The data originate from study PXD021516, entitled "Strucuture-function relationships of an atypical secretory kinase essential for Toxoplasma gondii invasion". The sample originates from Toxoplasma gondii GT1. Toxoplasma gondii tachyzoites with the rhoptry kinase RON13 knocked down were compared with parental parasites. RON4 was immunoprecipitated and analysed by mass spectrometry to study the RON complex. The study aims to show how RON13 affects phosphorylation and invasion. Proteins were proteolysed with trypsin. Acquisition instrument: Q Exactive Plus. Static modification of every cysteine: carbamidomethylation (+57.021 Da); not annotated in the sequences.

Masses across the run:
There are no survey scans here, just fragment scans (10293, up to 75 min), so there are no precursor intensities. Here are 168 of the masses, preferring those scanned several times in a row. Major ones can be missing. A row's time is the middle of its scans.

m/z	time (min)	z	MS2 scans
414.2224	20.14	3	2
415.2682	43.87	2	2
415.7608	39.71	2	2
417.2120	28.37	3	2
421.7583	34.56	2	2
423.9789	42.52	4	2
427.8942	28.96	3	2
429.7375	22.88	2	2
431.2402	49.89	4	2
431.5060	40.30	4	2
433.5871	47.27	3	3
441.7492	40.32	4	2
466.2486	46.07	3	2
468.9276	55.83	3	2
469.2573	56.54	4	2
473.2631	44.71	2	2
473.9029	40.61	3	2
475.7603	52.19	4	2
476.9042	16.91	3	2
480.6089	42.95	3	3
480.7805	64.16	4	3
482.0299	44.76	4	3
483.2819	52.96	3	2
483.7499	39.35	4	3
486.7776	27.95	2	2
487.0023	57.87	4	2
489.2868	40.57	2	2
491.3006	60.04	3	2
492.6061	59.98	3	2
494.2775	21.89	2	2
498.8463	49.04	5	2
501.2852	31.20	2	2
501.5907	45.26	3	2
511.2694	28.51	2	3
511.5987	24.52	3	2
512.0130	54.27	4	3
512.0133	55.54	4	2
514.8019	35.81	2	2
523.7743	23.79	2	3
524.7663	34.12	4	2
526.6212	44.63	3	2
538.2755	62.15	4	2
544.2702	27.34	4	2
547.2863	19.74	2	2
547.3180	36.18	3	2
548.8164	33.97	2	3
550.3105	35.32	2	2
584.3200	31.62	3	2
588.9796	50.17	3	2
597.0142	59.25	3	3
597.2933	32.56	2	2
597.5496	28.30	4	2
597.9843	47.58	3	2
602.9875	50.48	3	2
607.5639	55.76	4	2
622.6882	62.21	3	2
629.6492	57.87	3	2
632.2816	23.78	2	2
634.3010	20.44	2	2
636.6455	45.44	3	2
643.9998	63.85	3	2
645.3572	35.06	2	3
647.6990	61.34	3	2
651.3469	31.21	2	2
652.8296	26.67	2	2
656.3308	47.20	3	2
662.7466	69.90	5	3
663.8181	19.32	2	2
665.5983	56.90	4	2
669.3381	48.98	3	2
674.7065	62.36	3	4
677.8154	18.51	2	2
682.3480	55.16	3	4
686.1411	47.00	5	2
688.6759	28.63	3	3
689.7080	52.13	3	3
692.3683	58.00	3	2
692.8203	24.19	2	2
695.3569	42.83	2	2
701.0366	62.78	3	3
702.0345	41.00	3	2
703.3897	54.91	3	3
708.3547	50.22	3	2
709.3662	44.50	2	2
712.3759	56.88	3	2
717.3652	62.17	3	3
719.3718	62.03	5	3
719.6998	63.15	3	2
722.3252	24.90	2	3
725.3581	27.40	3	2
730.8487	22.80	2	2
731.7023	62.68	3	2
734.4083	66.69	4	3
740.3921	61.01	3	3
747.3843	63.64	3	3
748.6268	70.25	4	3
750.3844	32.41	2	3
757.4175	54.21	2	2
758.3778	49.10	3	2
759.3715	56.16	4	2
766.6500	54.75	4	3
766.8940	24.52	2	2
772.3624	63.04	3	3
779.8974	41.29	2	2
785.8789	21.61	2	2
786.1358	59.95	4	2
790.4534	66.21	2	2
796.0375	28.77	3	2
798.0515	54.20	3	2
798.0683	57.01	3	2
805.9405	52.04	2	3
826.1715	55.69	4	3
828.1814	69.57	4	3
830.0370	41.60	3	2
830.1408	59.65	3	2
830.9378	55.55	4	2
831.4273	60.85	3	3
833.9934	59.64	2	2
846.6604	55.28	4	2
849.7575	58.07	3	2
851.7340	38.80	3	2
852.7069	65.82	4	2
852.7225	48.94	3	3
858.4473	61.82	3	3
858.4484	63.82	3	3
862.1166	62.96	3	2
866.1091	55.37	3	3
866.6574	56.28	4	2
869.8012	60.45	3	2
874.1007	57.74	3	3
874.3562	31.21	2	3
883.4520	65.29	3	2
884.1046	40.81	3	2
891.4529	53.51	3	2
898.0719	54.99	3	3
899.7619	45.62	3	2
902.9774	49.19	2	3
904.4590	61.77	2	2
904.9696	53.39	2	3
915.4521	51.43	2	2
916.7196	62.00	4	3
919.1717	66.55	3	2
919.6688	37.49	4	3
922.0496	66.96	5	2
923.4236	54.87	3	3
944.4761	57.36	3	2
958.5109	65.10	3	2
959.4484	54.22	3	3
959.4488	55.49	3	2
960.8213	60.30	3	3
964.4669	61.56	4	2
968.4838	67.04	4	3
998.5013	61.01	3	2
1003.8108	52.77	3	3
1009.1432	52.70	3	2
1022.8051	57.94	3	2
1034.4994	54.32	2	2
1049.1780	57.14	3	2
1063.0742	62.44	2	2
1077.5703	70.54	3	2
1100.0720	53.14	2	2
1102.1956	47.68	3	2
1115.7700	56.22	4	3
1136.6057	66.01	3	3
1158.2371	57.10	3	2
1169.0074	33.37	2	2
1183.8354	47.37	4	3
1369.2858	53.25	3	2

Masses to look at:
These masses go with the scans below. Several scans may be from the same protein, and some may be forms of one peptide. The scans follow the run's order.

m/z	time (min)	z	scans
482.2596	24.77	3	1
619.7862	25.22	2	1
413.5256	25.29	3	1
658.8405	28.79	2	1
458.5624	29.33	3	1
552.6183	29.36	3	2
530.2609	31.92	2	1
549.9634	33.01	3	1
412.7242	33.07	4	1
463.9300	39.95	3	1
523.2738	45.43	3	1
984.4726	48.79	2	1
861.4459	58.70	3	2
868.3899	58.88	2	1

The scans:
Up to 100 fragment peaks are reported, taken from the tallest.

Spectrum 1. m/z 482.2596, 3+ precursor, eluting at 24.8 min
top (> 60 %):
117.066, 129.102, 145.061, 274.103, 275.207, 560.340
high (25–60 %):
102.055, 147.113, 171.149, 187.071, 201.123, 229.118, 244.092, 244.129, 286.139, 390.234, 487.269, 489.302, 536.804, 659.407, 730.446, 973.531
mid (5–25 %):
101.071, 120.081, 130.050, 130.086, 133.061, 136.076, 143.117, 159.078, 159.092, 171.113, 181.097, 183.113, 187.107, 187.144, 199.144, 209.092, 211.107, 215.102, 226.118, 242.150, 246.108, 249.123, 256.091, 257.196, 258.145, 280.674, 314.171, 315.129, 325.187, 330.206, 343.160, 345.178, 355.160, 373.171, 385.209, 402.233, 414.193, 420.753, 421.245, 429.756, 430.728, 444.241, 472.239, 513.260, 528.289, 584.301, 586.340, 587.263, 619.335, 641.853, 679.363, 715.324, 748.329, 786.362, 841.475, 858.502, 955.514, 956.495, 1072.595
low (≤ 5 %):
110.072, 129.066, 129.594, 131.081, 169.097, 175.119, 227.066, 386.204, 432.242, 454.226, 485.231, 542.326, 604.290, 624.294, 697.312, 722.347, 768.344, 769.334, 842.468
Putative peptide: SGEVVDQAVAVDKK (99%)
Source protein: serine--tRNA ligase (TGGT1_251690, S7WG10)
Peak assignments:
147.113 y1 +K
275.207 y2 +K
390.234 y3 +D
489.302 y4 +V
560.340 y5 +A
280.674 y5++
659.407 y6 +V
330.206 y6++
730.446 y7 +A
858.502 y8 +Q
429.756 y8++
973.531 y9 +D
487.269 y9++
1072.595 y10 +V
536.804 y10++
586.340 y11++ +V
679.363 y13++ +GE
145.061 b2 +SG
274.103 b3 +E
373.171 b4 +V
472.239 b5 +V
587.263 b6 +D
715.324 b7 +Q
786.362 b8 +A
129.102 y1-H2O
130.086 y1-NH3
257.196 y2-H2O
129.594 y2-NH3++
187.107 y3-NH3++
542.326 y5-H2O
841.475 y8-NH3
420.753 y8-H2O++
421.245 y8-NH3++
955.514 y9-H2O
956.495 y9-NH3
528.289 y10-NH3++
641.853 y12-H2O++
256.091 b3-H2O
355.160 b4-H2O
454.226 b5-H2O
697.312 b7-H2O
768.344 b8-H2O
769.334 b8-NH3
117.066 a2
246.108 a3
345.178 a4
444.241 a5
143.117 internal AV-CO
159.078 internal GE-CO
171.113 internal AV
171.149 internal VV-CO
187.071 internal GE
199.144 internal VV
201.123 internal EV-CO
211.107 internal EV-H2O
215.102 internal VD
229.118 internal EV
242.150 internal AVA
244.092 internal DQ
244.129 internal DK
286.139 internal GEV
314.171 internal VVD
315.129 internal DQA
343.160 internal VDQ
385.209 internal GEVV
101.071 imm Q
102.055 imm E

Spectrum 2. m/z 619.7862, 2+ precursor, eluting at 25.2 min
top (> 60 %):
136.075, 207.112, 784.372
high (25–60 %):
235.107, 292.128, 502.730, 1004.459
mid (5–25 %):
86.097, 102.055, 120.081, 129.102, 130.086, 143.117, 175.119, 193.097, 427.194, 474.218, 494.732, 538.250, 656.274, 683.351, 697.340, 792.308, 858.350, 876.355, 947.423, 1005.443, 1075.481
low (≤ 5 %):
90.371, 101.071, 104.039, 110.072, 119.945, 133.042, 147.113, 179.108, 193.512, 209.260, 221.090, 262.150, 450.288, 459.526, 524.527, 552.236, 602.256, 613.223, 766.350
Putative peptide: YAGYSSCFRK (99%)
Source protein: serine--tRNA ligase (TGGT1_251690, S7WG10)
Peak assignments:
147.113 y1 +K
450.288 y3 +FR
697.340 y5 +SC
784.372 y6 +S
947.423 y7 +Y
474.218 y7++
1004.459 y8 +G
502.730 y8++
1075.481 y9 +A
538.250 y9++
235.107 b2 +YA
292.128 b3 +G
129.102 y1-H2O
130.086 y1-NH3
766.350 y6-H2O
207.112 a2
193.097 internal GY-CO
221.090 internal GY
120.081 imm F
133.042 imm C(cam)
136.075 imm Y

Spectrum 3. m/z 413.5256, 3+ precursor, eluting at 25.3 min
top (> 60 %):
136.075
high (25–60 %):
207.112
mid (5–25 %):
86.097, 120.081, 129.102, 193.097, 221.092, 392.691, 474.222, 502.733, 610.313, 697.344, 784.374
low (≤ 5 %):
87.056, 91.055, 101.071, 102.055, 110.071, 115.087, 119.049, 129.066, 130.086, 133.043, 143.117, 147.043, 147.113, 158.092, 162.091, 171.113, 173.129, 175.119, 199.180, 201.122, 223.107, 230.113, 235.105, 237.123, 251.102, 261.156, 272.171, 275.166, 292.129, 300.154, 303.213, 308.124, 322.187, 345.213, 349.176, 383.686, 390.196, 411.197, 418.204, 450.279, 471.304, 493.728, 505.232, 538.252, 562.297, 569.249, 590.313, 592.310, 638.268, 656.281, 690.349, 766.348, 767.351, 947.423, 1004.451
Same neutral mass as scan 2, in a different charge state and at about the same time. Recurring here: scan 2's y1, y3, y5, y6, y7++, y8, y8++ and y9++.
Putative peptide: YAGYSSCFRK (99%)
Source protein: serine--tRNA ligase (TGGT1_251690, S7WG10)
Peak assignments:
147.113 y1 +K
303.213 y2 +R
450.279 y3 +F
610.313 y4 +C
697.344 y5 +S
349.176 y5++
784.374 y6 +S
392.691 y6++
474.222 y7++ +Y
1004.451 y8 +G
502.733 y8++
538.252 y9++ +A
235.105 b2 +YA
292.129 b3 +G
129.102 y1-H2O
130.086 y1-NH3
767.351 y6-NH3
383.686 y6-H2O++
493.728 y8-H2O++
207.112 a2
101.071 internal AG-CO
129.066 internal AG
193.097 internal GY-CO
221.092 internal GY
223.107 internal YS-CO
251.102 internal YS
308.124 internal GYS
120.081 imm F
133.043 imm C(cam)
136.075 imm Y

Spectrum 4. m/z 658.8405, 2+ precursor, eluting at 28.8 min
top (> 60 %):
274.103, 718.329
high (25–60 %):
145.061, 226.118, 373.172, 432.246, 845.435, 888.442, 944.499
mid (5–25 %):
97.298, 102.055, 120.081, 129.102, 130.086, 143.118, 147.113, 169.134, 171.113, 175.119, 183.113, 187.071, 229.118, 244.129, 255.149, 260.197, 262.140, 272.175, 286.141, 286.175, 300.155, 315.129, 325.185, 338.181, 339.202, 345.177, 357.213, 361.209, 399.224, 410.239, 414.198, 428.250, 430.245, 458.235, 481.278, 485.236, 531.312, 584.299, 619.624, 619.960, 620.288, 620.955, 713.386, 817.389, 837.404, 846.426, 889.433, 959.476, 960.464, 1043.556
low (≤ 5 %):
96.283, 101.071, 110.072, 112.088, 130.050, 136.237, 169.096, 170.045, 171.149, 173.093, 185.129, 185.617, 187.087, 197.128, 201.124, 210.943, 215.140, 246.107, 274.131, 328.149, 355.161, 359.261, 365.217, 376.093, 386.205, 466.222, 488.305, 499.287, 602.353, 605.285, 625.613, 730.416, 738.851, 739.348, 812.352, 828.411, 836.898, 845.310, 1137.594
Compared with scan 1, the neutral mass is about 128.09 Da lighter. Shared peaks include that scan's b2, b3, b4 and y1. Shifted by that mass: that scan's y3 to 262.140 (y2 here), y4 to 361.209 (y3 here), y5 to 432.246 (y4 here), y6 to 531.312 (y5 here), y7 to 602.353 (y6 here).
Putative peptide: SGEVVDQAVAVDK (99%)
Source protein: serine--tRNA ligase (TGGT1_251690, S7WG10)
Peak assignments:
147.113 y1 +K
262.140 y2 +D
361.209 y3 +V
432.246 y4 +A
531.312 y5 +V
602.353 y6 +A
730.416 y7 +Q
845.435 y8 +D
944.499 y9 +V
145.061 b2 +SG
274.103 b3 +E
373.172 b4 +V
129.102 y1-H2O
130.086 y1-NH3
244.129 y2-H2O
713.386 y7-NH3
828.411 y8-NH3
355.161 b4-H2O
246.107 a3
345.177 a4
286.141 internal GEV
315.129 internal DQA
414.198 internal VDQA
101.071 imm Q
102.055 imm E

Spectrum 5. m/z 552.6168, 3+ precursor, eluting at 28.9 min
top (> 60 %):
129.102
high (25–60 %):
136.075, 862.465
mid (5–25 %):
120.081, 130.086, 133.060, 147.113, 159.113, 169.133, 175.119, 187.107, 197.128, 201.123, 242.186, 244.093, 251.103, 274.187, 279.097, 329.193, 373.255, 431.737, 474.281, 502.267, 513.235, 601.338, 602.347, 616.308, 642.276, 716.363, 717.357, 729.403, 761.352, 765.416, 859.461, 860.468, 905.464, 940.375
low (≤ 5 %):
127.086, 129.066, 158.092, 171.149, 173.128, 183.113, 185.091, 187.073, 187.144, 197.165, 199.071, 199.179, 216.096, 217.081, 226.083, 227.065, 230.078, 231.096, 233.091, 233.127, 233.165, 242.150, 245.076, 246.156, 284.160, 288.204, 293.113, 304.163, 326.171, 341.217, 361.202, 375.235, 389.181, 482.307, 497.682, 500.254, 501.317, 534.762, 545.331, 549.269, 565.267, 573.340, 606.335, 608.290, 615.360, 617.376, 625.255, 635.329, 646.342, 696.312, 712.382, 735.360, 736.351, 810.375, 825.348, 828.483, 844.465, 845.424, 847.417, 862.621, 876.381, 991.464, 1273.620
Putative peptide: SVPVSNDEVNNQVVR (90%)
Source protein: serine--tRNA ligase (TGGT1_251690, S7WG10)
Peak assignments:
175.119 y1 +R
274.187 y2 +V
373.255 y3 +V
501.317 y4 +Q
615.360 y5 +N
729.403 y6 +N
828.483 y7 +V
1273.620 y11
735.360 y13++ +PV
187.107 b2 +SV
284.160 b3 +P
158.092 y1-NH3
712.382 y6-NH3
810.375 b8-H2O
159.113 a2

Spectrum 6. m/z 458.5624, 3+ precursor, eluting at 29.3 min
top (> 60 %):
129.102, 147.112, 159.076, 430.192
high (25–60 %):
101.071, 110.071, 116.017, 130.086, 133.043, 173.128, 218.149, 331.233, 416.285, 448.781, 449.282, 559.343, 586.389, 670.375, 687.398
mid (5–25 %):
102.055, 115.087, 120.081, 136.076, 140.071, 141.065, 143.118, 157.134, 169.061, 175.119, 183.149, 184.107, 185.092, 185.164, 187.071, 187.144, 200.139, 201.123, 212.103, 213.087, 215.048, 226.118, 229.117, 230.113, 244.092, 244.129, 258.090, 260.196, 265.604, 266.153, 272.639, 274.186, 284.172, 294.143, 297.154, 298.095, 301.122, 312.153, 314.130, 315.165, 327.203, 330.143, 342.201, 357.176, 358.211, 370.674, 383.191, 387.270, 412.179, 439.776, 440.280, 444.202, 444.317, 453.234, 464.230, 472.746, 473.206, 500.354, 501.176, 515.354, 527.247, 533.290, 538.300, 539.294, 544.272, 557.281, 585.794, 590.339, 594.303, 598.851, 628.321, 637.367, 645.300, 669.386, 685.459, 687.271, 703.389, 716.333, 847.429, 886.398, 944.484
Putative peptide: DAKDPCQDLLAK (99%)
Source protein: serine--tRNA ligase (TGGT1_251690, S7WG10)
Peak assignments:
147.112 y1 +K
218.149 y2 +A
331.233 y3 +L
444.317 y4 +L
559.343 y5 +D
687.398 y6 +Q
847.429 y7 +C
944.484 y8 +P
472.746 y8++
594.303 y10++ +KD
187.071 b2 +DA
315.165 b3 +K
430.192 b4 +D
527.247 b5 +P
687.271 b6 +C
129.102 y1-H2O
130.086 y1-NH3
200.139 y2-H2O
201.123 y2-NH3
669.386 y6-H2O
670.375 y6-NH3
464.230 y8-NH3++
585.794 y10-NH3++
169.061 b2-H2O
297.154 b3-H2O
412.179 b4-H2O
159.076 a2
342.201 internal DLL
357.176 internal QDL
501.176 internal DPCQ
101.071 imm Q
133.043 imm C(cam)

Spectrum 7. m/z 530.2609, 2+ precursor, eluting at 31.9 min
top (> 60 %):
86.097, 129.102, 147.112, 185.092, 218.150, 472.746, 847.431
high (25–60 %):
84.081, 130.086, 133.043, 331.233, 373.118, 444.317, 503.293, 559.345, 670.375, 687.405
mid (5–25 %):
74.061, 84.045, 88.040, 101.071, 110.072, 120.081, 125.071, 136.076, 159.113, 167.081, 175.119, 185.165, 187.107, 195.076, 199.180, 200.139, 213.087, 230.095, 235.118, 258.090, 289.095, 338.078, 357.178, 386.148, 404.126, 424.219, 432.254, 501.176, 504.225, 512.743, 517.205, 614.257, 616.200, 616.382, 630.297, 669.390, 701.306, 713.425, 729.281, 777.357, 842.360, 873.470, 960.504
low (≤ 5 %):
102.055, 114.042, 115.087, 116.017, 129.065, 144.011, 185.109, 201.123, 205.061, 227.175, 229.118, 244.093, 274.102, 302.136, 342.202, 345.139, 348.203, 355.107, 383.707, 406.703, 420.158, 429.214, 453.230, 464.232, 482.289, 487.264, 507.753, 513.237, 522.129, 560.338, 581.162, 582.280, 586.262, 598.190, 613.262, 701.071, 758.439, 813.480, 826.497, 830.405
Relative to scan 6, the neutral mass is about 314.16 Da lighter. Shared peaks include that scan's y1, y2, y3, y4, y5, y6, y7 and y8++. Shifted by that mass: that scan's b5 to 213.087 (b2 here), b6 to 373.118 (b3 here).
Putative peptide: DPCQDLLAK (99%)
Source protein: serine--tRNA ligase (TGGT1_251690, S7WG10)
Peak assignments:
147.112 y1 +K
218.150 y2 +A
331.233 y3 +L
444.317 y4 +L
559.345 y5 +D
687.405 y6 +Q
847.431 y7 +C
424.219 y7++
472.746 y8++ +P
213.087 b2 +DP
373.118 b3 +C
501.176 b4 +Q
616.200 b5 +D
729.281 b6 +L
129.102 y1-H2O
130.086 y1-NH3
200.139 y2-H2O
201.123 y2-NH3
669.390 y6-H2O
670.375 y6-NH3
830.405 y7-NH3
464.232 y8-NH3++
195.076 b2-H2O
355.107 b3-H2O
598.190 b5-H2O
88.040 a1
185.092 a2
199.180 internal LL-CO
227.175 internal LL
229.118 internal DL
230.095 internal PC-CO
244.093 internal QD
258.090 internal PC
289.095 internal CQ
342.202 internal DLL
357.178 internal QDL
386.148 internal PCQ
404.126 internal CQD
517.205 internal CQDL
614.257 internal PCQDL
84.045 imm Q-NH3
84.081 imm K-NH3
86.097 imm L/I
101.071 imm Q
133.043 imm C(cam)

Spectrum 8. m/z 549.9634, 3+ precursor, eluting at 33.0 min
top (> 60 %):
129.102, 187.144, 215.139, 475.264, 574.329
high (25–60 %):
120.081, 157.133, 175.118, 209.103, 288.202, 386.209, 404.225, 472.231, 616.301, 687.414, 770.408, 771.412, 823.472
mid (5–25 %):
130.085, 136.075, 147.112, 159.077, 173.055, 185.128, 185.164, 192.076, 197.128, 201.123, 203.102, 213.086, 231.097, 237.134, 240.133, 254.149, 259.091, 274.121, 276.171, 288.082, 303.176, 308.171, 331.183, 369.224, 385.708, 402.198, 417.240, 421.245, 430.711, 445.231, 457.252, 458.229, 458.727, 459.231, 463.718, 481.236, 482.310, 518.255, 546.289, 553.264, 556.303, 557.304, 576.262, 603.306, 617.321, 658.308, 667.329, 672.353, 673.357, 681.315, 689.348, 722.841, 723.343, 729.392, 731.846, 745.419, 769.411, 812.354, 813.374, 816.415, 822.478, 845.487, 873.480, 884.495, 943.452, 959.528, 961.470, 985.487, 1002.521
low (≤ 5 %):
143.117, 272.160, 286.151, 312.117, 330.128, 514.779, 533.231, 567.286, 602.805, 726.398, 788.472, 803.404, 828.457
Putative peptide: AHVHMLNGTLVATQR (99%)
Source protein: serine--tRNA ligase (TGGT1_251690, S7WG10)
Peak assignments:
175.118 y1 +R
303.176 y2 +Q
404.225 y3 +T
475.264 y4 +A
574.329 y5 +V
687.414 y6 +L
788.472 y7 +T
845.487 y8 +G
959.528 y9 +N
209.103 b2 +AH
308.171 b3 +V
445.231 b4 +H
576.262 b5 +M
689.348 b6 +L
803.404 b7 +N
402.198 b7++
430.711 b8++ +G
961.470 b9 +T
481.236 b9++
673.357 b13++
286.151 y2-NH3
386.209 y3-H2O
457.252 y4-H2O
458.229 y4-NH3
557.304 y5-NH3
828.457 y8-NH3
943.452 b9-H2O
472.231 b9-H2O++
254.149 internal GTL-H2O
272.160 internal GTL

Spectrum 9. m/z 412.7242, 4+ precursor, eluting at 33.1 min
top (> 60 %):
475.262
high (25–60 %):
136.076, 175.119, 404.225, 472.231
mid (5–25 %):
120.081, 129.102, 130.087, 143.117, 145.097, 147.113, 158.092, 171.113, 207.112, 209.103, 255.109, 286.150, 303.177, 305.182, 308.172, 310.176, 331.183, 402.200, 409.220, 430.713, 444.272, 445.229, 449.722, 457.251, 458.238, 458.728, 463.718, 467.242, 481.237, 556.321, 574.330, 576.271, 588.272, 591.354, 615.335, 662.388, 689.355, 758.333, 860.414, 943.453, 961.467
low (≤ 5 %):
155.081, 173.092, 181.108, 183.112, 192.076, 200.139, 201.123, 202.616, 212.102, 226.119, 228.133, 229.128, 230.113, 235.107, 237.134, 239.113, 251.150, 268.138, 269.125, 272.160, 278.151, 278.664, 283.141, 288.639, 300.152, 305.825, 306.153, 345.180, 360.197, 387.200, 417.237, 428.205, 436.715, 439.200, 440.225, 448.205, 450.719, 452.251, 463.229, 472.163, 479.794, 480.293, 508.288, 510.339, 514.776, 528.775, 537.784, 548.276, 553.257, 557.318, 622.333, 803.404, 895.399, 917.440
The same neutral mass as scan 8, in a different charge state and at about the same time. Recurring here: scan 8's b8++, b9, b9++, y1, y2, y3, y4 and y5.
Putative peptide: AHVHMLNGTLVATQR (99%)
Source protein: serine--tRNA ligase (TGGT1_251690, S7WG10)
Peak assignments:
175.119 y1 +R
303.177 y2 +Q
404.225 y3 +T
202.616 y3++
475.262 y4 +A
574.330 y5 +V
209.103 b2 +AH
308.172 b3 +V
445.229 b4 +H
576.271 b5 +M
288.639 b5++
689.355 b6 +L
345.180 b6++
803.404 b7 +N
402.200 b7++
860.414 b8 +G
430.713 b8++
961.467 b9 +T
481.237 b9++
537.784 b10++ +L
158.092 y1-NH3
286.150 y2-NH3
387.200 y3-NH3
457.251 y4-H2O
458.238 y4-NH3
229.128 y4-H2O++
556.321 y5-H2O
278.664 y5-H2O++
943.453 b9-H2O
472.231 b9-H2O++
528.775 b10-H2O++
181.108 a2
417.237 a4
548.276 a5
143.117 internal VA-CO
145.097 internal AT-CO
155.081 internal AT-H2O
171.113 internal VA
173.092 internal AT
200.139 internal LN-CO
212.102 internal TQ-H2O
228.133 internal LN
230.113 internal TQ
237.134 internal HV
272.160 internal GTL

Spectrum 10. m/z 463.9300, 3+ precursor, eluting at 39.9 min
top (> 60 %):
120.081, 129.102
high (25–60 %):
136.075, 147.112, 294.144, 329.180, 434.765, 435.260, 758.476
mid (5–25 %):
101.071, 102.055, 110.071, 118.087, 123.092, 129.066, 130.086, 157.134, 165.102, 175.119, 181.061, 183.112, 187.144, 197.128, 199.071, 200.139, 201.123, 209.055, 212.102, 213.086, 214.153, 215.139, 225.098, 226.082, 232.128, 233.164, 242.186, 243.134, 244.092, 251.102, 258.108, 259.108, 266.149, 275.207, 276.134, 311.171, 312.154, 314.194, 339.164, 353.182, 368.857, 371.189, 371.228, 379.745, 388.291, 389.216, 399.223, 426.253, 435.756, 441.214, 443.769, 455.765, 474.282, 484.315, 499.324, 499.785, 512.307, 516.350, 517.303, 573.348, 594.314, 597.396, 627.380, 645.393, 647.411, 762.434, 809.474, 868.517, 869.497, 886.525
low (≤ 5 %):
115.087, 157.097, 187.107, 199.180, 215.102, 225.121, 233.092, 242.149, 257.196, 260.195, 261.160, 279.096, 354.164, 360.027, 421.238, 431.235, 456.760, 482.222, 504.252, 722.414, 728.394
Putative peptide: ENLFQLEQLKK (99%)
Source protein: serine--tRNA ligase (TGGT1_251690, S7WG10)
Peak assignments:
147.112 y1 +K
275.207 y2 +K
388.291 y3 +L
516.350 y4 +Q
645.393 y5 +E
758.476 y6 +L
379.745 y6++
443.769 y7++ +Q
517.303 y8++ +F
244.092 b2 +EN
129.102 y1-H2O
130.086 y1-NH3
257.196 y2-H2O
499.324 y4-NH3
627.380 y5-H2O
314.194 y5-H2O++
371.228 y6-NH3++
868.517 y7-H2O
434.765 y7-H2O++
435.260 y7-NH3++
226.082 b2-H2O
339.164 b3-H2O
102.055 a1
329.180 a3
214.153 internal QL-CO
215.139 internal LE-CO
225.121 internal LE-H2O
233.164 internal LF-CO
242.149 internal QL
242.186 internal LK
243.134 internal LE
258.108 internal EQ
261.160 internal LF
276.134 internal FQ
353.182 internal QLE-H2O
371.189 internal QLE
389.216 internal LFQ
101.071 imm Q
120.081 imm F

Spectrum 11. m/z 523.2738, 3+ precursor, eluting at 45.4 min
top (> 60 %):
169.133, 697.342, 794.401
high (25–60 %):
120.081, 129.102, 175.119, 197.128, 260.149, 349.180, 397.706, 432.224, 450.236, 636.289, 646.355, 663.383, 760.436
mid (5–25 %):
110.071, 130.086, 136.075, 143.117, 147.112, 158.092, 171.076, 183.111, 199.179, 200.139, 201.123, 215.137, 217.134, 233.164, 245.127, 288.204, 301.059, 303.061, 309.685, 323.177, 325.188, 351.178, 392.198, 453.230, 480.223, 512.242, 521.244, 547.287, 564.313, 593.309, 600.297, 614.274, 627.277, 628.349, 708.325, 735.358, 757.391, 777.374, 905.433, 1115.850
Putative peptide: KGYTPVQPPFFMR (99%)
Source protein: serine--tRNA ligase (TGGT1_251690, S7WG10)
Peak assignments:
175.119 y1 +R
453.230 y3 +FM
600.297 y4 +F
697.342 y5 +P
349.180 y5++
794.401 y6 +P
397.706 y6++
450.236 b4
547.287 b5 +P
646.355 b6 +V
158.092 y1-NH3
777.374 y6-NH3
905.433 y7-NH3
432.224 b4-H2O
628.349 b6-H2O
757.391 b7-NH3
169.133 internal PV-CO
197.128 internal PV
217.134 internal PF-CO
245.127 internal PF
325.188 internal PVQ
392.198 internal PFF
120.081 imm F
136.075 imm Y

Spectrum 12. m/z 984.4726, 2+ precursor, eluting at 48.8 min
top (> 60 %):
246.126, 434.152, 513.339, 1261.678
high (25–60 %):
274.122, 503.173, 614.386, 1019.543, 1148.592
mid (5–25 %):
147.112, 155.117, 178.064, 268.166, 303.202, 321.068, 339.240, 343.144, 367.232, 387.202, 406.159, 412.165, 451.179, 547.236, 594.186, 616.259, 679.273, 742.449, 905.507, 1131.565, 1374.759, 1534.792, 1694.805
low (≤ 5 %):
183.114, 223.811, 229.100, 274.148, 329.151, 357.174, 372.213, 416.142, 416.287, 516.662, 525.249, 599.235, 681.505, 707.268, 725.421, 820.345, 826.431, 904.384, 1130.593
Putative peptide: CLCCILENYQTPLGVK (99%)
Source protein: serine--tRNA ligase (TGGT1_251690, S7WG10)
Peak assignments:
147.112 y1 +K
303.202 y3 +GV
416.287 y4 +L
513.339 y5 +P
614.386 y6 +T
742.449 y7 +Q
905.507 y8 +Y
1019.543 y9 +N
1148.592 y10 +E
1261.678 y11 +L
1374.759 y12 +I
1534.792 y13 +C
274.122 b2 +CL
434.152 b3 +C
594.186 b4 +C
707.268 b5 +I
820.345 b6 +L
725.421 y7-NH3
1131.565 y10-NH3
416.142 b3-H2O
246.126 a2
406.159 a3
679.273 a5
268.166 internal PLG
321.068 internal CC
357.174 internal LEN
367.232 internal PLGV
387.202 internal CIL
547.236 internal LCCI

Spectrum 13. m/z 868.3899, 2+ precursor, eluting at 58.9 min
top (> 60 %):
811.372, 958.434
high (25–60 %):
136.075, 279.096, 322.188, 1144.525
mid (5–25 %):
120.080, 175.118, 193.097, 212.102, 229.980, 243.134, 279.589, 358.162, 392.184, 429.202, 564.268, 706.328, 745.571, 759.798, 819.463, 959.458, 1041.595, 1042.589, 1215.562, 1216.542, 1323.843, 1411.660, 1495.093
Putative peptide: YDLEAWFPGYGDFR (99%)
Source protein: serine--tRNA ligase (TGGT1_251690, S7WG10)
Peak assignments:
175.118 y1 +R
322.188 y2 +F
811.372 y7
958.434 y8 +F
1144.525 y9 +W
1215.562 y10 +A
279.096 b2 +YD
392.184 b3 +L
243.134 internal LE
358.162 internal DLE
120.080 imm F
136.075 imm Y

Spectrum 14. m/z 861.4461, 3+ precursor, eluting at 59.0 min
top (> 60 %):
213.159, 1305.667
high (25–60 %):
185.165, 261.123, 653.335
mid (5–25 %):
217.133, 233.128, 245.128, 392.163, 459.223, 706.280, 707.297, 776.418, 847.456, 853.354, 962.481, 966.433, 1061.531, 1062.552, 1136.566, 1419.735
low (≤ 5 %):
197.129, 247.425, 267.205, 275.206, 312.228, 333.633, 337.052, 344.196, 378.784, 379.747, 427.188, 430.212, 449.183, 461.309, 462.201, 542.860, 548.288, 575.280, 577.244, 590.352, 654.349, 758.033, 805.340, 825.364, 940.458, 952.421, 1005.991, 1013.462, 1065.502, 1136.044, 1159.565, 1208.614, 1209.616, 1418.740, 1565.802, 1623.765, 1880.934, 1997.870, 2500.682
Putative peptide: VLVPYMGGAEFLPFVDAGEESVKK (99%)
Source protein: serine--tRNA ligase (TGGT1_251690, S7WG10)
Peak assignments:
275.206 y2 +KK
461.309 y4 +SV
590.352 y5 +E
776.418 y7 +GE
847.456 y8 +A
962.481 y9 +D
1061.531 y10 +V
1208.614 y11 +F
1305.667 y12 +P
653.335 y12++
1418.740 y13 +L
1565.802 y14 +F
940.458 y18++
1005.991 y19++ +M
1136.044 y21++ +PY
213.159 b2 +VL
312.228 b3 +V
1209.616 b23-H2O++
185.165 a2
197.129 internal VP
217.133 internal PF-CO
233.128 internal PY-CO
245.128 internal PF
261.123 internal PY
344.196 internal PFV
392.163 internal PYM
449.183 internal PYMG
459.223 internal PFVD
577.244 internal PYMGGA

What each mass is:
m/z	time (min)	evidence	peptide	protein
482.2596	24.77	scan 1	SGEVVDQAVAVDKK	serine--tRNA ligase (S7WG10)
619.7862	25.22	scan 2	YAGYSSCFRK	serine--tRNA ligase (S7WG10)
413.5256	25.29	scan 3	YAGYSSCFRK	serine--tRNA ligase (S7WG10)
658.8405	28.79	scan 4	SGEVVDQAVAVDK	serine--tRNA ligase (S7WG10)
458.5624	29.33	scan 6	DAKDPCQDLLAK	serine--tRNA ligase (S7WG10)
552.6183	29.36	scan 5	SVPVSNDEVNNQVVR	serine--tRNA ligase (S7WG10)
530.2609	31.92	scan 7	DPCQDLLAK	serine--tRNA ligase (S7WG10)
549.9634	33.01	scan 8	AHVHMLNGTLVATQR	serine--tRNA ligase (S7WG10)
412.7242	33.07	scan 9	AHVHMLNGTLVATQR	serine--tRNA ligase (S7WG10)
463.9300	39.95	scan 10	ENLFQLEQLKK	serine--tRNA ligase (S7WG10)
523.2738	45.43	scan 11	KGYTPVQPPFFMR	serine--tRNA ligase (S7WG10)
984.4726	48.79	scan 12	CLCCILENYQTPLGVK	serine--tRNA ligase (S7WG10)
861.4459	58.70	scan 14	VLVPYMGGAEFLPFVDAGEESVKK	serine--tRNA ligase (S7WG10)
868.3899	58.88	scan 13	YDLEAWFPGYGDFR	serine--tRNA ligase (S7WG10)

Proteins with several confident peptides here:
- Scans 1, 2, 3, 4, 5, 6, 7, 8, 9, 10, 11, 12, 13 and 14: 12 peptides of serine--tRNA ligase (TGGT1_251690, S7WG10). These scans cover residues 29-42, 45-55, 71-82, 118-132, 200-212, 292-301, 373-386, 422-452 and 456-479 of its 482 residues.